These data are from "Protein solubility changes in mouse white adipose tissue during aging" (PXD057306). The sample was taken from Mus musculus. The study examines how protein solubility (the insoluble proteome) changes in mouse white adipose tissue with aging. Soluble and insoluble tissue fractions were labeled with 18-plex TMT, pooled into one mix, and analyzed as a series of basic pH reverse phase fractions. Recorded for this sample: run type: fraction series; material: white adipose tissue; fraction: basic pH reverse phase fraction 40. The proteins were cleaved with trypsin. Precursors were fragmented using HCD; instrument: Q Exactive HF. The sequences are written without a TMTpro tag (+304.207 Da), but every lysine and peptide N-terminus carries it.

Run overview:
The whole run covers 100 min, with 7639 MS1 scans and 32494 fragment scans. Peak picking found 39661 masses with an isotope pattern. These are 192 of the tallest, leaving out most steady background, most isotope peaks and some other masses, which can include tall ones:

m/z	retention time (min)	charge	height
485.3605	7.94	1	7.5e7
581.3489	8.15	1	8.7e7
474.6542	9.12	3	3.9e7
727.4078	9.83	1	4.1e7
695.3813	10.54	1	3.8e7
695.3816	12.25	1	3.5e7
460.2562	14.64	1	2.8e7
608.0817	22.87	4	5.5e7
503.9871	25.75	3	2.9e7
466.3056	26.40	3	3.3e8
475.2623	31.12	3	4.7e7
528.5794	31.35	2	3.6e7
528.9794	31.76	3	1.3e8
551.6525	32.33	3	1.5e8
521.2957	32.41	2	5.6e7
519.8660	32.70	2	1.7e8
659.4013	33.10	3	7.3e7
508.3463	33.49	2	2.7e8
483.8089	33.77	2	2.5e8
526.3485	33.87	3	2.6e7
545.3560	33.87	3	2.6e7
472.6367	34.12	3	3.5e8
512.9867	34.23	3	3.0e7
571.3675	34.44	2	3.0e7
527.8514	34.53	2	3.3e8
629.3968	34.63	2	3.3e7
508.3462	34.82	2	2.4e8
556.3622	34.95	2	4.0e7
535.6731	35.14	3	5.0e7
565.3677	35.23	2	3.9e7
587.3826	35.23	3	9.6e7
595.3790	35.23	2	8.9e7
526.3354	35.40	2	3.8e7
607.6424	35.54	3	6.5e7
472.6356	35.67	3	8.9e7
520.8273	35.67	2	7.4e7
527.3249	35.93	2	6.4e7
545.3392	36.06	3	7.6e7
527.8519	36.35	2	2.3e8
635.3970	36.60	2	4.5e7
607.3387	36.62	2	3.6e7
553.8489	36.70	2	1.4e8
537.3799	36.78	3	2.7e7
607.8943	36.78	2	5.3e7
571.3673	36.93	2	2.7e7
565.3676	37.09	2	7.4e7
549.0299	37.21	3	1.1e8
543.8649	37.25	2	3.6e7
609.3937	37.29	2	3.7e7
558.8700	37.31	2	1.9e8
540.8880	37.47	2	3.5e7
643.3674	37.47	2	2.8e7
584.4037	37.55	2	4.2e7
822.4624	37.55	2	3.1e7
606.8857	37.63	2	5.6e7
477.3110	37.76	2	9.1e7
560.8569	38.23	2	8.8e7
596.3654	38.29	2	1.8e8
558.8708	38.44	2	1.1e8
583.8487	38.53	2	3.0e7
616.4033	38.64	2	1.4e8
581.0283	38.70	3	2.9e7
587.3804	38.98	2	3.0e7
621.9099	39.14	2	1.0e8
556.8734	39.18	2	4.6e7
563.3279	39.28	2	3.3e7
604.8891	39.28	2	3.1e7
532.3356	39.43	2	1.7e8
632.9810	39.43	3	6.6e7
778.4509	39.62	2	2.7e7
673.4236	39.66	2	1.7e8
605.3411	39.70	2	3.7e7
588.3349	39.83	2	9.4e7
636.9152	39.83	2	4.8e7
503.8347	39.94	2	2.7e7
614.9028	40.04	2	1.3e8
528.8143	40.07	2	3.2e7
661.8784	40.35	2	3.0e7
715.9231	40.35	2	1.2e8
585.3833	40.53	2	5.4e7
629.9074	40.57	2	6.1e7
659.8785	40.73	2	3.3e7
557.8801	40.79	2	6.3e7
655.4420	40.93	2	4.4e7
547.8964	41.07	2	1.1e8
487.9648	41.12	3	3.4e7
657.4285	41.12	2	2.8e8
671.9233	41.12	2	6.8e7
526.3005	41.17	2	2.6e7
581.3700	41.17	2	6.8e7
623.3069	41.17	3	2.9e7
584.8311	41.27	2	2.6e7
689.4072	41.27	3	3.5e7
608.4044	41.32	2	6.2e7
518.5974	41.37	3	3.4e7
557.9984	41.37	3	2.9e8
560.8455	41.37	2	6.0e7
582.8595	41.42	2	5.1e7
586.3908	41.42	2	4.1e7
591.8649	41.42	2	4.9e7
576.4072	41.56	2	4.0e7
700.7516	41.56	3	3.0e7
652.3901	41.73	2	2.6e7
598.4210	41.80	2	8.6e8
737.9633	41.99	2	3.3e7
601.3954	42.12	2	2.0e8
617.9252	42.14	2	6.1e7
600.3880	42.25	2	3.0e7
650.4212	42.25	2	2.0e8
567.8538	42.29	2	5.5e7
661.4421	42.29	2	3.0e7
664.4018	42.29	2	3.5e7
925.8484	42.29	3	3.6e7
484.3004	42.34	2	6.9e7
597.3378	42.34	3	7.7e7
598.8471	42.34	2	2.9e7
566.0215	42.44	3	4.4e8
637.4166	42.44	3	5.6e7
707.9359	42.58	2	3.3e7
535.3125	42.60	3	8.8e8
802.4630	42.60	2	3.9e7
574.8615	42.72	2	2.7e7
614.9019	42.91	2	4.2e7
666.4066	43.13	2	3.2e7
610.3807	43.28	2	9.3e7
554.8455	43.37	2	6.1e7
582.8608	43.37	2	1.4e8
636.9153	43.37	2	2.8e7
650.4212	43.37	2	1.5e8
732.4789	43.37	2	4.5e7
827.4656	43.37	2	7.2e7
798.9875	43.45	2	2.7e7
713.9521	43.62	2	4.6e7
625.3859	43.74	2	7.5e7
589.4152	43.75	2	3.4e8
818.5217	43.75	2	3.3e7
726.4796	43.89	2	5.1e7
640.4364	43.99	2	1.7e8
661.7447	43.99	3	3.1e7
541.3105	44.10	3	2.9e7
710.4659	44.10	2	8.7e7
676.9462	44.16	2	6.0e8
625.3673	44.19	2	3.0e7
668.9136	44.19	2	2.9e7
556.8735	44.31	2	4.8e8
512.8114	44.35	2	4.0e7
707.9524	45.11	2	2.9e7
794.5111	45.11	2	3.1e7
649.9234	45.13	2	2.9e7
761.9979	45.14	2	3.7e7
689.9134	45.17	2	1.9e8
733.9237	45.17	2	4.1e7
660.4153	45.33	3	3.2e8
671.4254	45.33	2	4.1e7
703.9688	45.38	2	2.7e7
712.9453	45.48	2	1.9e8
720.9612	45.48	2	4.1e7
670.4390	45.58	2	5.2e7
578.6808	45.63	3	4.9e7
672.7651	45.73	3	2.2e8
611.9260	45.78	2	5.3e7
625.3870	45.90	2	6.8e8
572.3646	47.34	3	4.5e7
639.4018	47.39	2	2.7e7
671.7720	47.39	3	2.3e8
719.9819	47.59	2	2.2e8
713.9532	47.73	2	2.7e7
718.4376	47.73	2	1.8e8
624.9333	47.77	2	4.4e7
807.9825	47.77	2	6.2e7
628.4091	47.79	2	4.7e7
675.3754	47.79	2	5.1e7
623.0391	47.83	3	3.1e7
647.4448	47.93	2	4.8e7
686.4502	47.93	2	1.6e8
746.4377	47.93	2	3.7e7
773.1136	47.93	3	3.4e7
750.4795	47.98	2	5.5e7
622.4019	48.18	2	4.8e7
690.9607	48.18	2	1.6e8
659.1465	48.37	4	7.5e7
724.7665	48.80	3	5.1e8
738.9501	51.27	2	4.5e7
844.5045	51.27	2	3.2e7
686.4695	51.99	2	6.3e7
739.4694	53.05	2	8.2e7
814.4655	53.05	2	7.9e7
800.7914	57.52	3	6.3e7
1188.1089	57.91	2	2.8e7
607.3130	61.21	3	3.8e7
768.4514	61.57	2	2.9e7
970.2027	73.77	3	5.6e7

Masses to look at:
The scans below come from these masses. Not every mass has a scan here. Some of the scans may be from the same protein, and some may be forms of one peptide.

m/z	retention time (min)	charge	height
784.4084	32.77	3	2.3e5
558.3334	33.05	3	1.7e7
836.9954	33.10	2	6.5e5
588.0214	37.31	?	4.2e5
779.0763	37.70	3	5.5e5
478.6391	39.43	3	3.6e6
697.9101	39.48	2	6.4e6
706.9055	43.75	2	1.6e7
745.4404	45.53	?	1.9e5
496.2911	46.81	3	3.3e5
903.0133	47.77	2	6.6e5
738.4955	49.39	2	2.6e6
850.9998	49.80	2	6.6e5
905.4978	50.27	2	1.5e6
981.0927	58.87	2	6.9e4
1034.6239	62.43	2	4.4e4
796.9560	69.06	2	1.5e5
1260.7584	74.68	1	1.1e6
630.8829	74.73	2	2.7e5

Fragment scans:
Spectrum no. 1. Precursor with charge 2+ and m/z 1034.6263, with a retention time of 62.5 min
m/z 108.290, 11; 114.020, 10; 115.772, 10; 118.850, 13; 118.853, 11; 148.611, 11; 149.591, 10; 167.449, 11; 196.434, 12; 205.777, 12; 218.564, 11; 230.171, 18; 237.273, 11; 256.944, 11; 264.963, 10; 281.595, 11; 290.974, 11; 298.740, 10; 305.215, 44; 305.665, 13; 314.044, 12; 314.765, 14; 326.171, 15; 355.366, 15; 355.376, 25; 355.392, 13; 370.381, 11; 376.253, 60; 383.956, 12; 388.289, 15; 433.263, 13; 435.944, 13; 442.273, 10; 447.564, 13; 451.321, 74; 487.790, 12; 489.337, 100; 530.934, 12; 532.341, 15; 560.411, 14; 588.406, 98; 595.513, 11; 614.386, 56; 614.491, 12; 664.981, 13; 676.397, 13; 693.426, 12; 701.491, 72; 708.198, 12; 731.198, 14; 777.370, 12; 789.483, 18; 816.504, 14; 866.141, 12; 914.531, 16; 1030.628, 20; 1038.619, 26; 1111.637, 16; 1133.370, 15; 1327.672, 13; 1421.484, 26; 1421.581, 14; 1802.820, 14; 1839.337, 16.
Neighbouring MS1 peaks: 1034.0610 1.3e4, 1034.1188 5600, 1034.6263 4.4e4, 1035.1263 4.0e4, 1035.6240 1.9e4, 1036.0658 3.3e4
Best match: ALVINTNPVEVYK - almost certain, 99%
Protein: Ras GTPase-activating-like protein IQGAP2 (Iqgap2, Q3UQ44)
Labelled peaks: 305.215 (cleaved tag) | 326.171 (int PVE) | 376.253 (b1) | 451.321 (y1) | 489.337 (b2) | 560.411 (a3) | 588.406 (b3) | 614.386 (y2) | 701.491 (b4) | 1030.628 (b7) | 1038.619 (y6)

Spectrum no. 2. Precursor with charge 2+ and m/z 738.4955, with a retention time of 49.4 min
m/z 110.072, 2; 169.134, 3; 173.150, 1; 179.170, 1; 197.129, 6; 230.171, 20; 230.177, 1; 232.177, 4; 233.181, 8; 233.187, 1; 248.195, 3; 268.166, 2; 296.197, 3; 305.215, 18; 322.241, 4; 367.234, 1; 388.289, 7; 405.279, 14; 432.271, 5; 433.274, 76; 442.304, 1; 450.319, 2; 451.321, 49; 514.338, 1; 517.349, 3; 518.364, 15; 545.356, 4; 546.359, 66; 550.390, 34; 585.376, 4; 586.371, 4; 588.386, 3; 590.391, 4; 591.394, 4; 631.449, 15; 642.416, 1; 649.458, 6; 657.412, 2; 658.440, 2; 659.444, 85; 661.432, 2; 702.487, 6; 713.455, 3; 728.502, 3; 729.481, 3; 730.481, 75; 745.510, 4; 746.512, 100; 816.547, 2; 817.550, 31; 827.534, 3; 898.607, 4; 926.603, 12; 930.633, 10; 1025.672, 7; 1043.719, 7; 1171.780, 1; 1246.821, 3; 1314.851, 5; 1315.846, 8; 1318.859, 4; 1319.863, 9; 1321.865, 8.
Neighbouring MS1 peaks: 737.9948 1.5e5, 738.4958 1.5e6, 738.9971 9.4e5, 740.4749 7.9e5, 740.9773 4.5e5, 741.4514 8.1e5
Best match: QLLAPVVK - more likely than not, 65%; else QILAPVVK - less likely, 35%
Protein: Ras GTPase-activating-like protein IQGAP2 (Iqgap2, Q3UQ44) (or a close relative)
Labelled peaks, taking the likeliest candidate: 169.134 (int PV-CO) | 197.129 (int PV) | 268.166 (int APV) | 296.197 (int PVV) | 305.215 (cleaved tag) | 367.234 (int APVV) | 405.279 (a1) | 433.274 (b1) | 451.321 (y1) | 518.364 (a2) | 546.359 (b2) | 550.390 (y2) | 631.449 (a3) | 642.416 (b3-NH3) | 649.458 (y3) | 659.444 (b3) | 702.487 (a4) | 713.455 (b4-NH3) | 728.502 (y4-H2O) | 730.481 (b4) | 746.512 (y4) | 817.550 (y5) | 827.534 (b5) | 898.607 (a6) | 926.603 (b6) | 930.633 (y6) | 1025.672 (b7) | 1043.719 (y7)

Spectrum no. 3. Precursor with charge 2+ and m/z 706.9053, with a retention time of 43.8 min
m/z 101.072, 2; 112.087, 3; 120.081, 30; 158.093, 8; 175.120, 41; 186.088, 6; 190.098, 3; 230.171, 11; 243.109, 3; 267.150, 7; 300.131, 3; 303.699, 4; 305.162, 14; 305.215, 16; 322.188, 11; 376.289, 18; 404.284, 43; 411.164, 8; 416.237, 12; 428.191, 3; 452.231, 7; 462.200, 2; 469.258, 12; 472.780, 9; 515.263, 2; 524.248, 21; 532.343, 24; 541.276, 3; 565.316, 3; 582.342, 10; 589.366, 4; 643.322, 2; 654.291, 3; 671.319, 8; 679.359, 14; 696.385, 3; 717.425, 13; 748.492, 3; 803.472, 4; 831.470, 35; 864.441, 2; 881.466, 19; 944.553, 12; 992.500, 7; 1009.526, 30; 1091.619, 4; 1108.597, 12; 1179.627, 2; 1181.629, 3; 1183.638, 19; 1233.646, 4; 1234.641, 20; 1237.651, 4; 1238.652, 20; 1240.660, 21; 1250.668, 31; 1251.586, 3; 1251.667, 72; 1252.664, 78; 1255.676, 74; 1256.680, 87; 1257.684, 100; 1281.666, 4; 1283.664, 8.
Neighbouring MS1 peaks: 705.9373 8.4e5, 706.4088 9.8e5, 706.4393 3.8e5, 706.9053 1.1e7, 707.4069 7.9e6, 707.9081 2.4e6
Best match: VQGQNLFFR - almost certain, 99%
Protein: Putative protein-lysine deacylase ABHD14B (Abhd14b, Q8VCR7)
Labelled peaks: 101.072 (immonium Q) | 112.087 (immonium R-NH3) | 120.081 (immonium F) | 158.093 (y1-NH3) | 175.120 (y1) | 300.131 (int GQN) | 305.162 (y2-NH3) | 305.215 (cleaved tag) | 322.188 (y2) | 376.289 (a1) | 404.284 (b1) | 428.191 (int QGQN) | 452.231 (y3-NH3) | 469.258 (y3) | 532.343 (b2) | 565.316 (y4-NH3) | 582.342 (y4) | 589.366 (b3) | 679.359 (y5-NH3) | 696.385 (y5) | 717.425 (b4) | 803.472 (a5) | 831.470 (b5) | 864.441 (y7-NH3) | 881.466 (y7) | 944.553 (b6) | 992.500 (y8-NH3) | 1009.526 (y8) | 1091.619 (b7)

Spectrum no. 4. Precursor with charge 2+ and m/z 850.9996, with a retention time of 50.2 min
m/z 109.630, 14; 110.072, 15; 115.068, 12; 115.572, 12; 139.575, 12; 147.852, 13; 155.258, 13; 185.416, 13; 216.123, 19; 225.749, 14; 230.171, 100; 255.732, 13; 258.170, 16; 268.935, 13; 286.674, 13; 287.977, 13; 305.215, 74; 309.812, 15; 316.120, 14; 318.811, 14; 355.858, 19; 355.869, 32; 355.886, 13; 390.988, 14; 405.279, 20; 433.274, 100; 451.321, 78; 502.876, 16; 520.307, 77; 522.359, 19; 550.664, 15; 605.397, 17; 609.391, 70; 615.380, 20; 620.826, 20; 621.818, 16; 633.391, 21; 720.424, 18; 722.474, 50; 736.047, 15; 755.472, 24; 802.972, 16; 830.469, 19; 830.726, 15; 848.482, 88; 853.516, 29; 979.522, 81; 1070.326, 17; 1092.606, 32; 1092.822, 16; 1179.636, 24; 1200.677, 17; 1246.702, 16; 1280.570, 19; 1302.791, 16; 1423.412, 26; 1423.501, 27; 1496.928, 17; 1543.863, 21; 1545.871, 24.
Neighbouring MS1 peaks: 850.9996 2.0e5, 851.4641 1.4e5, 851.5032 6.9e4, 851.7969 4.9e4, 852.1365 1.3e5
Best match: QSLSQMLSAK - almost certain, 99%
Protein: Coatomer subunit beta (Copb1, Q9JIF7)
Labelled peaks: 305.215 (cleaved tag) | 405.279 (a1) | 433.274 (b1) | 451.321 (y1) | 520.307 (b2) | 522.359 (y2) | 605.397 (a3) | 609.391 (y3) | 615.380 (b3-H2O) | 633.391 (b3) | 720.424 (b4) | 722.474 (y4) | 830.469 (b5-H2O) | 848.482 (b5) | 853.516 (y5) | 979.522 (b6) | 1092.606 (b7) | 1179.636 (b8)

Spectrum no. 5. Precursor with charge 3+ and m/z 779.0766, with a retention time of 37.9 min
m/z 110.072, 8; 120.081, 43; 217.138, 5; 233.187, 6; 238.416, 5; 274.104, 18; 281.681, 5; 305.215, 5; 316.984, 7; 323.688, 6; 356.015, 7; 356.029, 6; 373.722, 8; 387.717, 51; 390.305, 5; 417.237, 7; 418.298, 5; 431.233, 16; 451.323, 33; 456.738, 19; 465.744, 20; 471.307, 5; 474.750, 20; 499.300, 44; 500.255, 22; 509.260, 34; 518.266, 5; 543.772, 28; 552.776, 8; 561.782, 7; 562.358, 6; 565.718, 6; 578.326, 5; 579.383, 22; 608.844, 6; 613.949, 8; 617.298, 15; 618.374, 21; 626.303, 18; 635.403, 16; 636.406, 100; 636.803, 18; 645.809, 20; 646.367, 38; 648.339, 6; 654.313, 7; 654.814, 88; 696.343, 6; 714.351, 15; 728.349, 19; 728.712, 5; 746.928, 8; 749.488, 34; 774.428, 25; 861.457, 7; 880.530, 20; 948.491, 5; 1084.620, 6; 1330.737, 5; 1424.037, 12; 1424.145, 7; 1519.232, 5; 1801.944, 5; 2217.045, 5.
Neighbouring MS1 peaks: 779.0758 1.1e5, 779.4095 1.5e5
Best match: GHFQSSSSEGFMLGQK - almost certain, 99%
Protein: Semenoclotin (Q62216)
Labelled peaks: 110.072 (immonium H) | 120.081 (immonium F) | 274.104 (int SEG) | 281.681 (y2-NH3++) | 305.215 (cleaved tag) | 323.688 (b3++) | 387.717 (b4++) | 431.233 (b5++) | 451.323 (y1) | 465.744 (b6-H2O++) | 471.307 (a2) | 474.750 (b6++) | 499.300 (b2) | 509.260 (b7-H2O++) | 518.266 (b7++) | 552.776 (b8-H2O++) | 561.782 (b8++) | 562.358 (y2-NH3) | 579.383 (y2) | 617.298 (b9-H2O++) | 618.374 (a3) | 626.303 (b9++) | 636.406 (y3) | 645.809 (b10-H2O++) | 646.367 (b3) | 654.814 (b10++) | 728.349 (b11++) | 749.488 (y4) | 774.428 (b4) | 861.457 (b5) | 880.530 (y5) | 948.491 (b6) | 1084.620 (y7)

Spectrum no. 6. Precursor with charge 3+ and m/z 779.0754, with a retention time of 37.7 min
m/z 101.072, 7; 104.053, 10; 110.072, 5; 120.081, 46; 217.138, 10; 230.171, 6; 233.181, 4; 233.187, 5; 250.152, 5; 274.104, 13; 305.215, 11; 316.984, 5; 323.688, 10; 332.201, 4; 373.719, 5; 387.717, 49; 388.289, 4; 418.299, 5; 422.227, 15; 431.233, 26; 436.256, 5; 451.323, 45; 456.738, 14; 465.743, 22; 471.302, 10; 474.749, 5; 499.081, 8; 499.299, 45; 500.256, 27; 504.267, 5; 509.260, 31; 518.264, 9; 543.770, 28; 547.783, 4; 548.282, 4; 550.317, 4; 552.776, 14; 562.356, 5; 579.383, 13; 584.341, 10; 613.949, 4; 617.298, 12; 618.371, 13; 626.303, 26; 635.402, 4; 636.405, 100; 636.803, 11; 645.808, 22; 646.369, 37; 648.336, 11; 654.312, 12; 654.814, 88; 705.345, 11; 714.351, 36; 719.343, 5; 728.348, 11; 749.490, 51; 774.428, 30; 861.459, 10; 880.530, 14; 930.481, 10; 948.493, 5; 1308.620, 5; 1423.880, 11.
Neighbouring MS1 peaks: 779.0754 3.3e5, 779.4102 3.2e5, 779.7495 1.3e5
Same precursor as scan 5 and at about the same time. The peaks in common include scan 5's b9++, b10++, b11++, y1, y2, y3, y4 and y5.
Best match: GHFQSSSSEGFMLGQK - almost certain, 99%
Protein: Semenoclotin (Q62216)
Labelled peaks: 101.072 (immonium Q) | 104.053 (immonium M) | 110.072 (immonium H) | 120.081 (immonium F) | 250.152 (b2++) | 274.104 (int SEG) | 305.215 (cleaved tag) | 323.688 (b3++) | 387.717 (b4++) | 422.227 (b5-H2O++) | 431.233 (b5++) | 451.323 (y1) | 465.743 (b6-H2O++) | 471.302 (a2) | 474.749 (b6++) | 499.299 (b2) | 509.260 (b7-H2O++) | 518.264 (b7++) | 552.776 (b8-H2O++) | 562.356 (y2-NH3) | 579.383 (y2) | 617.298 (b9-H2O++) | 618.371 (a3) | 626.303 (b9++) | 636.405 (y3) | 645.808 (b10-H2O++) | 646.369 (b3) | 654.814 (b10++) | 719.343 (b11-H2O++) | 728.348 (b11++) | 749.490 (y4) | 774.428 (b4) | 861.459 (b5) | 880.530 (y5) | 930.481 (b6-H2O) | 948.493 (b6) | 1308.620 (b10)

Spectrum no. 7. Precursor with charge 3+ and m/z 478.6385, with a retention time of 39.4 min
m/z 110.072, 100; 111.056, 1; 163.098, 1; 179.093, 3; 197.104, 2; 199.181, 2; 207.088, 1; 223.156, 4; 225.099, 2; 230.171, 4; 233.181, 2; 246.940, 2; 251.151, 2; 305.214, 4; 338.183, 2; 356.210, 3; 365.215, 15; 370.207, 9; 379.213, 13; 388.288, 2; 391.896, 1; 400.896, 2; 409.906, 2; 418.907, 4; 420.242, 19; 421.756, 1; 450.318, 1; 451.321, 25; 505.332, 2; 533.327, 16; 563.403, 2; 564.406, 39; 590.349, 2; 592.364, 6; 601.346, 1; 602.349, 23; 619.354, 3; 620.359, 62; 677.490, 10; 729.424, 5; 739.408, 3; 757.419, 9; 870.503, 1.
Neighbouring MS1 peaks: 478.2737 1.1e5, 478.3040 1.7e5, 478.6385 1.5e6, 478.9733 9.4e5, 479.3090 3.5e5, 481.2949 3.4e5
Best match: DLSHILK - almost certain, 99%
Protein: Syntaxin-binding protein 2 (Stxbp2, Q64324)
Labelled peaks: 110.072 (immonium H) | 197.104 (int SH-CO) | 207.088 (int SH-H2O) | 223.156 (int HI-CO) | 225.099 (int SH) | 251.151 (int HI) | 305.214 (cleaved tag) | 338.183 (int LSH) | 370.207 (b4-H2O++) | 379.213 (b4++) | 420.242 (b1) | 451.321 (y1) | 505.332 (a2) | 533.327 (b2) | 564.406 (y2) | 592.364 (a3) | 602.349 (b3-H2O) | 620.359 (b3) | 677.490 (y3) | 729.424 (a4) | 739.408 (b4-H2O) | 757.419 (b4) | 870.503 (b5)

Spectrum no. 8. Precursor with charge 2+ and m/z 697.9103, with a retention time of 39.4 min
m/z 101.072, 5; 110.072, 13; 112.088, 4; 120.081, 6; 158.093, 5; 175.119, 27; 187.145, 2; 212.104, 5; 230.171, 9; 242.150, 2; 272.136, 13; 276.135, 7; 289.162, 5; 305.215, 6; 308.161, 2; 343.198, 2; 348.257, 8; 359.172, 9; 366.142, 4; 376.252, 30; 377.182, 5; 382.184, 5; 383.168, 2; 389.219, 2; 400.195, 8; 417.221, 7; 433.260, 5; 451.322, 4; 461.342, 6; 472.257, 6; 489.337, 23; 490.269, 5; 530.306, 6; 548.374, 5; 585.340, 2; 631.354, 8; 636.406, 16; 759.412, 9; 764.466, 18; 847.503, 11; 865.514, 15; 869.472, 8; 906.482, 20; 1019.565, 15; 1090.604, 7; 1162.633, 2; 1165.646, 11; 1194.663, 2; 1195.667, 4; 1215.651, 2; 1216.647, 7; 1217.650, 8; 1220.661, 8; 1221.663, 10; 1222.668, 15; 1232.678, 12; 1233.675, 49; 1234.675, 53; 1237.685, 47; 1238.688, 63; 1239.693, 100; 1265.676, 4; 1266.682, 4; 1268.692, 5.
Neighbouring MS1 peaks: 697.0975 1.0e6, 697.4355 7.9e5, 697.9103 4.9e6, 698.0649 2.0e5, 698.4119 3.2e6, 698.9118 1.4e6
Best match: AIFQTIQNR - almost certain, 99%
Protein: Importin-7 (Ipo7, Q9EPL8)
Labelled peaks: 101.072 (immonium Q) | 112.088 (immonium R-NH3) | 120.081 (immonium F) | 158.093 (y1-NH3) | 175.119 (y1) | 272.136 (y2-NH3) | 289.162 (y2) | 305.215 (cleaved tag) | 343.198 (int QTI) | 348.257 (a1) | 359.172 (int FQT-H2O) | 376.252 (b1) | 377.182 (int FQT) | 389.219 (int IFQ) | 400.195 (y3-NH3) | 417.221 (y3) | 461.342 (a2) | 489.337 (b2) | 490.269 (int IFQT) | 530.306 (y4) | 631.354 (y5) | 636.406 (b3) | 759.412 (y6) | 764.466 (b4) | 847.503 (b5-H2O) | 865.514 (b5) | 906.482 (y7) | 1019.565 (y8)

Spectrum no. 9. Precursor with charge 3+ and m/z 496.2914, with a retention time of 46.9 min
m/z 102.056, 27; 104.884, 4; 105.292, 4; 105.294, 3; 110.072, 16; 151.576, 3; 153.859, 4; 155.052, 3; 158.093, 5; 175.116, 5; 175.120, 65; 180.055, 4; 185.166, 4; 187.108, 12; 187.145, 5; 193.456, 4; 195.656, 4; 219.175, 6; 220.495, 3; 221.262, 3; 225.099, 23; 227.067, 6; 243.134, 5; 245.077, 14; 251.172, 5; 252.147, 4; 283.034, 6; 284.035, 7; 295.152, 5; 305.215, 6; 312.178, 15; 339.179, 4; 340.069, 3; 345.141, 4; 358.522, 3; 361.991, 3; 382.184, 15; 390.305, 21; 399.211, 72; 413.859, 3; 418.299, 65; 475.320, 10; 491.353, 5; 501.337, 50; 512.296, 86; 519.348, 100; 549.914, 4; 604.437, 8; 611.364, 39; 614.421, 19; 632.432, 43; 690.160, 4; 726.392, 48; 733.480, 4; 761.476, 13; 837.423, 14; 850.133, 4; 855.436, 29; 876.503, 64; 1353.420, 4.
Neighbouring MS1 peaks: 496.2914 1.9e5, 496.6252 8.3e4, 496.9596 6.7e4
Best match: ITLEDVISHR - almost certain, 99%
Protein: Ras GTPase-activating-like protein IQGAP2 (Iqgap2, Q3UQ44)
Labelled peaks: 102.056 (immonium E) | 110.072 (immonium H) | 158.093 (y1-NH3) | 175.120 (y1) | 225.099 (int SH) | 227.067 (int ED-H2O) | 243.134 (int LE) | 245.077 (int ED) | 295.152 (y2-NH3) | 305.215 (cleaved tag) | 312.178 (y2) | 382.184 (y3-NH3) | 390.305 (a1) | 399.211 (y3) | 418.299 (b1) | 491.353 (a2) | 501.337 (b2-H2O) | 512.296 (y4) | 519.348 (b2) | 604.437 (a3) | 611.364 (y5) | 614.421 (b3-H2O) | 632.432 (b3) | 726.392 (y6) | 733.480 (a4) | 761.476 (b4) | 837.423 (y7-H2O) | 855.436 (y7) | 876.503 (b5)

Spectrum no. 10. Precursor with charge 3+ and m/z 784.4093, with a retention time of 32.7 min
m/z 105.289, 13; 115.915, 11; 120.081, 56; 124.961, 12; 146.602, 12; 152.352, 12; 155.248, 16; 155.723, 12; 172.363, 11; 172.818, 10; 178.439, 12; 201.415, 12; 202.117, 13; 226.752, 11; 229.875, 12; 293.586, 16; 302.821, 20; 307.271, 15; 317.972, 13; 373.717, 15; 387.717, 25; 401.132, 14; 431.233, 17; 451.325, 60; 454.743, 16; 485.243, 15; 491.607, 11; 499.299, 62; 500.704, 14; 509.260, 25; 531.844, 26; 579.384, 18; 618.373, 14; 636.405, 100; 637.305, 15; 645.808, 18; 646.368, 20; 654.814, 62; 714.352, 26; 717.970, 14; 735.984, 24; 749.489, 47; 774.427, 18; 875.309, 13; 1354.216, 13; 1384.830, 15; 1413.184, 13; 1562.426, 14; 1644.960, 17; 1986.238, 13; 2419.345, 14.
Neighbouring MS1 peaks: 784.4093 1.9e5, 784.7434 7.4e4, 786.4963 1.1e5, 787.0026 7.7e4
Relative to scan 5, this peptide measures about 16.00 Da heavier. Recurring here: scan 5's b4, b4++, b5++, b10++, y1, y2, y3 and y4.
Best match: GHFQSSSSEGFM(ox)LGQK - almost certain, 99%
Protein: Semenoclotin (Q62216)
Labelled peaks: 120.081 (immonium F) | 387.717 (b4++) | 431.233 (b5++) | 451.325 (y1) | 499.299 (b2) | 509.260 (b7-H2O++) | 579.384 (y2) | 618.373 (a3) | 636.405 (y3) | 645.808 (b10-H2O++) | 646.368 (b3) | 654.814 (b10++) | 749.489 (y4) | 774.427 (b4)

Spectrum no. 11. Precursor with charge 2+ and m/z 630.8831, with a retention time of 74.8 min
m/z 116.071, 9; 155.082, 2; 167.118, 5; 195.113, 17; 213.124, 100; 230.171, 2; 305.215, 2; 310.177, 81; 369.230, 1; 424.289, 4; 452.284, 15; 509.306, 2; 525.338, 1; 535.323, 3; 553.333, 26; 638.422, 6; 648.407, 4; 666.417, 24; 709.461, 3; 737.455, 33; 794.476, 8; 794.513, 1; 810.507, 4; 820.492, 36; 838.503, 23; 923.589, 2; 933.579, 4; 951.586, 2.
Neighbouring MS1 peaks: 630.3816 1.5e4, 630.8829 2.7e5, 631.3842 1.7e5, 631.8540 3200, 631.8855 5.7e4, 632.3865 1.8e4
Best match: FTIATLPPP - almost certain, 99%
Protein: Proteasome subunit beta type-6 (Psmb6, Q60692)
Labelled peaks: 116.071 (y1) | 195.113 (y2-H2O) | 213.124 (y2) | 305.215 (cleaved tag) | 310.177 (y3) | 424.289 (a1) | 452.284 (b1) | 525.338 (a2) | 535.323 (b2-H2O) | 553.333 (b2) | 638.422 (a3) | 648.407 (b3-H2O) | 666.417 (b3) | 709.461 (a4) | 737.455 (b4) | 810.507 (a5) | 820.492 (b5-H2O) | 838.503 (b5) | 923.589 (a6) | 933.579 (b6-H2O) | 951.586 (b6)

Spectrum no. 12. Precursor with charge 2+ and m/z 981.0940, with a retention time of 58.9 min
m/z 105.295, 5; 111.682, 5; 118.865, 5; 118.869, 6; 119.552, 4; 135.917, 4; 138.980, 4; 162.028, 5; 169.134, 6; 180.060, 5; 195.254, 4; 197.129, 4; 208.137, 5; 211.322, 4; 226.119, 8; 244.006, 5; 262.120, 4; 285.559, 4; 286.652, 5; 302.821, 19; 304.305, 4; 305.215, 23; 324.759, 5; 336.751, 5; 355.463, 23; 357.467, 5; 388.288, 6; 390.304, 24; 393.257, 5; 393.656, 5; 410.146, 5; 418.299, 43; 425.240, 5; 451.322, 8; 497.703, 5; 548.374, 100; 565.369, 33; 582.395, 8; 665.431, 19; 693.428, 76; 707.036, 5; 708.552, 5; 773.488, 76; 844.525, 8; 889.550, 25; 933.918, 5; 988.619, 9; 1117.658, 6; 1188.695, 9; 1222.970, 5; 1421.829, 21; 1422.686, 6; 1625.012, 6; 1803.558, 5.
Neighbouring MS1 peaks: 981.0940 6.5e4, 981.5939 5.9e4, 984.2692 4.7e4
Best match: IFQPVVEAPGAPK - almost certain, 99%
Protein: Death-inducer obliterator 1 (Dido1, Q8C9B9)
Labelled peaks: 169.134 (int PV-CO) | 197.129 (int PV) | 226.119 (int QP) | 305.215 (cleaved tag) | 390.304 (a1) | 418.299 (b1) | 425.240 (int PVVE) | 451.322 (y1) | 548.374 (y2) | 565.369 (b2) | 665.431 (a3) | 693.428 (b3) | 773.488 (y5) | 844.525 (y6) | 889.550 (b5) | 988.619 (b6) | 1117.658 (b7) | 1188.695 (b8)

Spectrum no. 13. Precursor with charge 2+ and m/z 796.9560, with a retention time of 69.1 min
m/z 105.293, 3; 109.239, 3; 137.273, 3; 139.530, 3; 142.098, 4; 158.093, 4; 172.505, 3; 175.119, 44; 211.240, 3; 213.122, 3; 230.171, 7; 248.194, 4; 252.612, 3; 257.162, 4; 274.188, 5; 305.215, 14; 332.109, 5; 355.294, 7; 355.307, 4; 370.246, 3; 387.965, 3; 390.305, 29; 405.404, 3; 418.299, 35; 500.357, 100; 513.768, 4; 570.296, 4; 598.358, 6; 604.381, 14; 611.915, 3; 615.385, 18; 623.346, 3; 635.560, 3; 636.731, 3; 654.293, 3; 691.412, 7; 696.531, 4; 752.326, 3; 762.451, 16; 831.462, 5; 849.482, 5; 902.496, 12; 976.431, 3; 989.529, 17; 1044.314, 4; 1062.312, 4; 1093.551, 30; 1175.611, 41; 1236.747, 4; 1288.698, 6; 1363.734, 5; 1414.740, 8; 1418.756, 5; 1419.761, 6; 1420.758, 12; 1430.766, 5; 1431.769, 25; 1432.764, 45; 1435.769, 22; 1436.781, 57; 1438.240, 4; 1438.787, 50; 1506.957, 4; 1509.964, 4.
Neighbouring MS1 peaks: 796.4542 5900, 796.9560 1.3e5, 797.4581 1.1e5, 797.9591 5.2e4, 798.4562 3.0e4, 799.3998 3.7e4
Best match: LWSASEDLLVR - almost certain, 99%
Protein: Ras GTPase-activating-like protein IQGAP2 (Iqgap2, Q3UQ44)
Labelled peaks: 158.093 (y1-NH3) | 175.119 (y1) | 257.162 (y2-NH3) | 274.188 (y2) | 305.215 (cleaved tag) | 332.109 (int SED) | 370.246 (y3-NH3) | 390.305 (a1) | 418.299 (b1) | 500.357 (y4) | 598.358 (y5-NH3) | 604.381 (b2) | 615.385 (y5) | 691.412 (b3) | 762.451 (b4) | 831.462 (y7) | 849.482 (b5) | 902.496 (y8) | 989.529 (y9) | 1093.551 (b7) | 1175.611 (y10)

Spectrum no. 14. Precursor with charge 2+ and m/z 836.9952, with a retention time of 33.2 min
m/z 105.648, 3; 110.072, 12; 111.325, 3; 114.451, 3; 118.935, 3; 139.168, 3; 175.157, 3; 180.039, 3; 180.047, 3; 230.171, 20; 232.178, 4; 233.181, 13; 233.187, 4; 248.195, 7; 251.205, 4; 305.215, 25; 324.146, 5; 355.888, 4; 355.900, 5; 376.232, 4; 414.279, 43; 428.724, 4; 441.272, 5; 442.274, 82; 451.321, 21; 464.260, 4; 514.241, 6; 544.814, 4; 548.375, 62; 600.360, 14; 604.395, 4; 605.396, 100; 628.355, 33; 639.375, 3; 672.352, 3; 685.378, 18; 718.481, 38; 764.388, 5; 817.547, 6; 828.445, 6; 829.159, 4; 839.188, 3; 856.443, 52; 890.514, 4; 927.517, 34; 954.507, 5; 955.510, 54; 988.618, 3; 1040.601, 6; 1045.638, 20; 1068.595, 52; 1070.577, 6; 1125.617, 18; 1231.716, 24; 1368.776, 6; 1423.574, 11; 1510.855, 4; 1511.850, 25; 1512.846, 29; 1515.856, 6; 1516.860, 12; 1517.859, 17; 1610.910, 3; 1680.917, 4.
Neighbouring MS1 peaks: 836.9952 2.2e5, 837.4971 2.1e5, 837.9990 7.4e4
Best match: HWGGNVLGPK - almost certain, 99%
Protein: Large ribosomal subunit protein eL8 (Rpl7a, P12970)
Labelled peaks: 110.072 (immonium H) | 305.215 (cleaved tag) | 414.279 (a1) | 428.724 (b5++) | 442.274 (b1) | 451.321 (y1) | 548.375 (y2) | 600.360 (a2) | 605.396 (y3) | 628.355 (b2) | 685.378 (b3) | 718.481 (y4) | 817.547 (y5) | 828.445 (a5) | 856.443 (b5) | 927.517 (a6) | 955.510 (b6) | 988.618 (y7) | 1040.601 (a7) | 1045.638 (y8) | 1068.595 (b7) | 1125.617 (b8) | 1231.716 (y9)

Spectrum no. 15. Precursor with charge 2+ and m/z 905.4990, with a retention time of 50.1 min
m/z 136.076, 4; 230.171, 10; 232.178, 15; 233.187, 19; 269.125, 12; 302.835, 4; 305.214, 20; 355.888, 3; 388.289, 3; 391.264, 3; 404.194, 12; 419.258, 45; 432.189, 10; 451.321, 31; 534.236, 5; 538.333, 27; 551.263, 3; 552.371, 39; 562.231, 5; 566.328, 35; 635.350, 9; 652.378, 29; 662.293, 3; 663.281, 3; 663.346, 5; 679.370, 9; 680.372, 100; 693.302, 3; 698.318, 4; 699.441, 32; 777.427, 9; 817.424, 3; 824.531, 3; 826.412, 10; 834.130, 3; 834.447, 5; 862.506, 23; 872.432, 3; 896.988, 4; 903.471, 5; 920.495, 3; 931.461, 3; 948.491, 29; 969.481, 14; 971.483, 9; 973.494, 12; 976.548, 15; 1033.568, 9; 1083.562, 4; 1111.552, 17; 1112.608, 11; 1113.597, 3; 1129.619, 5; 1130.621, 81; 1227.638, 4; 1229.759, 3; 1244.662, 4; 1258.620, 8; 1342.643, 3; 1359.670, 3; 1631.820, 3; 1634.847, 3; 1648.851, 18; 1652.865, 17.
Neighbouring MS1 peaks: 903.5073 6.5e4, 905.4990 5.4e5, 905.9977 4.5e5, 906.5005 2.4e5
Best match: NFNPGNYFTK - almost certain, 99%
Protein: Semenoclotin (Q62216)
Labelled peaks: 136.076 (immonium Y) | 269.125 (int NPG) | 305.214 (cleaved tag) | 391.264 (a1) | 419.258 (b1) | 432.189 (int PGNY) | 451.321 (y1) | 538.333 (a2) | 552.371 (y2) | 566.328 (b2) | 652.378 (a3) | 663.346 (b3-NH3) | 680.372 (b3) | 699.441 (y3) | 777.427 (b4) | 817.424 (b5-NH3) | 834.447 (b5) | 862.506 (y4) | 896.988 (p-NH3++) | 920.495 (a6) | 931.461 (b6-NH3) | 948.491 (b6) | 976.548 (y5) | 1033.568 (y6) | 1083.562 (a7) | 1111.552 (b7) | 1112.608 (y7-H2O) | 1113.597 (y7-NH3) | 1130.621 (y7) | 1227.638 (y8-NH3) | 1244.662 (y8) | 1258.620 (b8) | 1342.643 (b9-NH3) | 1359.670 (b9)

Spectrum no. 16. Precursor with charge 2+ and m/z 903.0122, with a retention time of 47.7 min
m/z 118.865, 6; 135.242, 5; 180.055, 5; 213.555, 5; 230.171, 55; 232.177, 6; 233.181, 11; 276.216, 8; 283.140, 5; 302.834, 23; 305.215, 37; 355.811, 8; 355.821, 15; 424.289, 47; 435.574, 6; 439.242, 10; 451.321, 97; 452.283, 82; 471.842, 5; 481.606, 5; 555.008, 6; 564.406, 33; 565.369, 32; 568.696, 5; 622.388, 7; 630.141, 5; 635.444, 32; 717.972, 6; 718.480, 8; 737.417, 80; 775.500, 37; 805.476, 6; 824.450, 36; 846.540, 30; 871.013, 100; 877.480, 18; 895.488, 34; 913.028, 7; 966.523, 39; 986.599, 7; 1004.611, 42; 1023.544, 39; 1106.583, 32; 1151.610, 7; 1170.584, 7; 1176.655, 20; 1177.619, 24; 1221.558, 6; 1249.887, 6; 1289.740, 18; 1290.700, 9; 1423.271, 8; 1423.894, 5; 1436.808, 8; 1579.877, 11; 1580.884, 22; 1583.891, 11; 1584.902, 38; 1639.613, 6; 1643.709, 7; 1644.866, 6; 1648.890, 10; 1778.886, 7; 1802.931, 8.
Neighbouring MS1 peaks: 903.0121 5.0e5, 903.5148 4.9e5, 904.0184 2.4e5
Best match: FLGDSAAGM(ox)AIK - almost certain, 99%
Protein: Hypoxia up-regulated protein 1 (Hyou1, Q9JKR6)
Labelled peaks: 305.215 (cleaved tag) | 424.289 (a1) | 451.321 (y1) | 452.283 (b1) | 564.406 (y2) | 565.369 (b2) | 622.388 (b3) | 635.444 (y3) | 718.480 (y4-CH4SO) | 737.417 (b4) | 775.500 (y5-CH4SO) | 824.450 (b5) | 846.540 (y6-CH4SO) | 871.013 (p-CH4SO++) | 877.480 (b6-H2O) | 895.488 (b6) | 966.523 (b7) | 1004.611 (y8-CH4SO) | 1023.544 (b8) | 1106.583 (b9-CH4SO) | 1170.584 (b9) | 1176.655 (y10-CH4SO) | 1177.619 (b10-CH4SO) | 1289.740 (y11-CH4SO) | 1290.700 (b11-CH4SO)

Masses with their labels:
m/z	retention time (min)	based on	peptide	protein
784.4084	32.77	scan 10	GHFQSSSSEGFM(ox)LGQK	Semenoclotin (Q62216)
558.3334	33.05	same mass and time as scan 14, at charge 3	HWGGNVLGPK	Rpl7a
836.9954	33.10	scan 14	HWGGNVLGPK	Rpl7a
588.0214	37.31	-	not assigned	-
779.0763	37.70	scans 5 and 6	GHFQSSSSEGFMLGQK	Semenoclotin (Q62216)
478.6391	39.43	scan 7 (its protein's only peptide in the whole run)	DLSHILK	Stxbp2 (rests on one peptide)
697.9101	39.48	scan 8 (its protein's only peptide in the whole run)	AIFQTIQNR	Ipo7 (rests on one peptide)
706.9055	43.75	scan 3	VQGQNLFFR	Abhd14b
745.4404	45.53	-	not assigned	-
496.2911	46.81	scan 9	ITLEDVISHR	Iqgap2
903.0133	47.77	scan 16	FLGDSAAGM(ox)AIK	Hyou1
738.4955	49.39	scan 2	QLLAPVVK (I or L uncertain)	Iqgap2 (or a close relative)
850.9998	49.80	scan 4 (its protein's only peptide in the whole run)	QSLSQMLSAK	Copb1 (rests on one peptide)
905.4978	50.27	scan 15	NFNPGNYFTK	Semenoclotin (Q62216)
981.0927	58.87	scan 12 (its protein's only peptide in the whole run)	IFQPVVEAPGAPK	Dido1 (rests on one peptide)
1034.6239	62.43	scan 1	ALVINTNPVEVYK	Iqgap2
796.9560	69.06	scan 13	LWSASEDLLVR	Iqgap2
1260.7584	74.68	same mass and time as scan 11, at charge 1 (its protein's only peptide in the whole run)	FTIATLPPP	Psmb6 (rests on one peptide)
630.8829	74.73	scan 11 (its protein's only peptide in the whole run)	FTIATLPPP	Psmb6 (rests on one peptide)

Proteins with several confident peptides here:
- Scans 1, 2, 9 and 13: 4 peptides of Ras GTPase-activating-like protein IQGAP2 (Iqgap2, Q3UQ44). These scans cover residues 656-666, 840-849, 983-990 and 997-1009 of its 1575 residues. 1 of the peptides could also come from a close relative.
- Scans 5, 6, 10 and 15: 2 peptides of Semenoclotin (Q62216). These scans cover residues 29-44 and 354-363 of its 375 residues.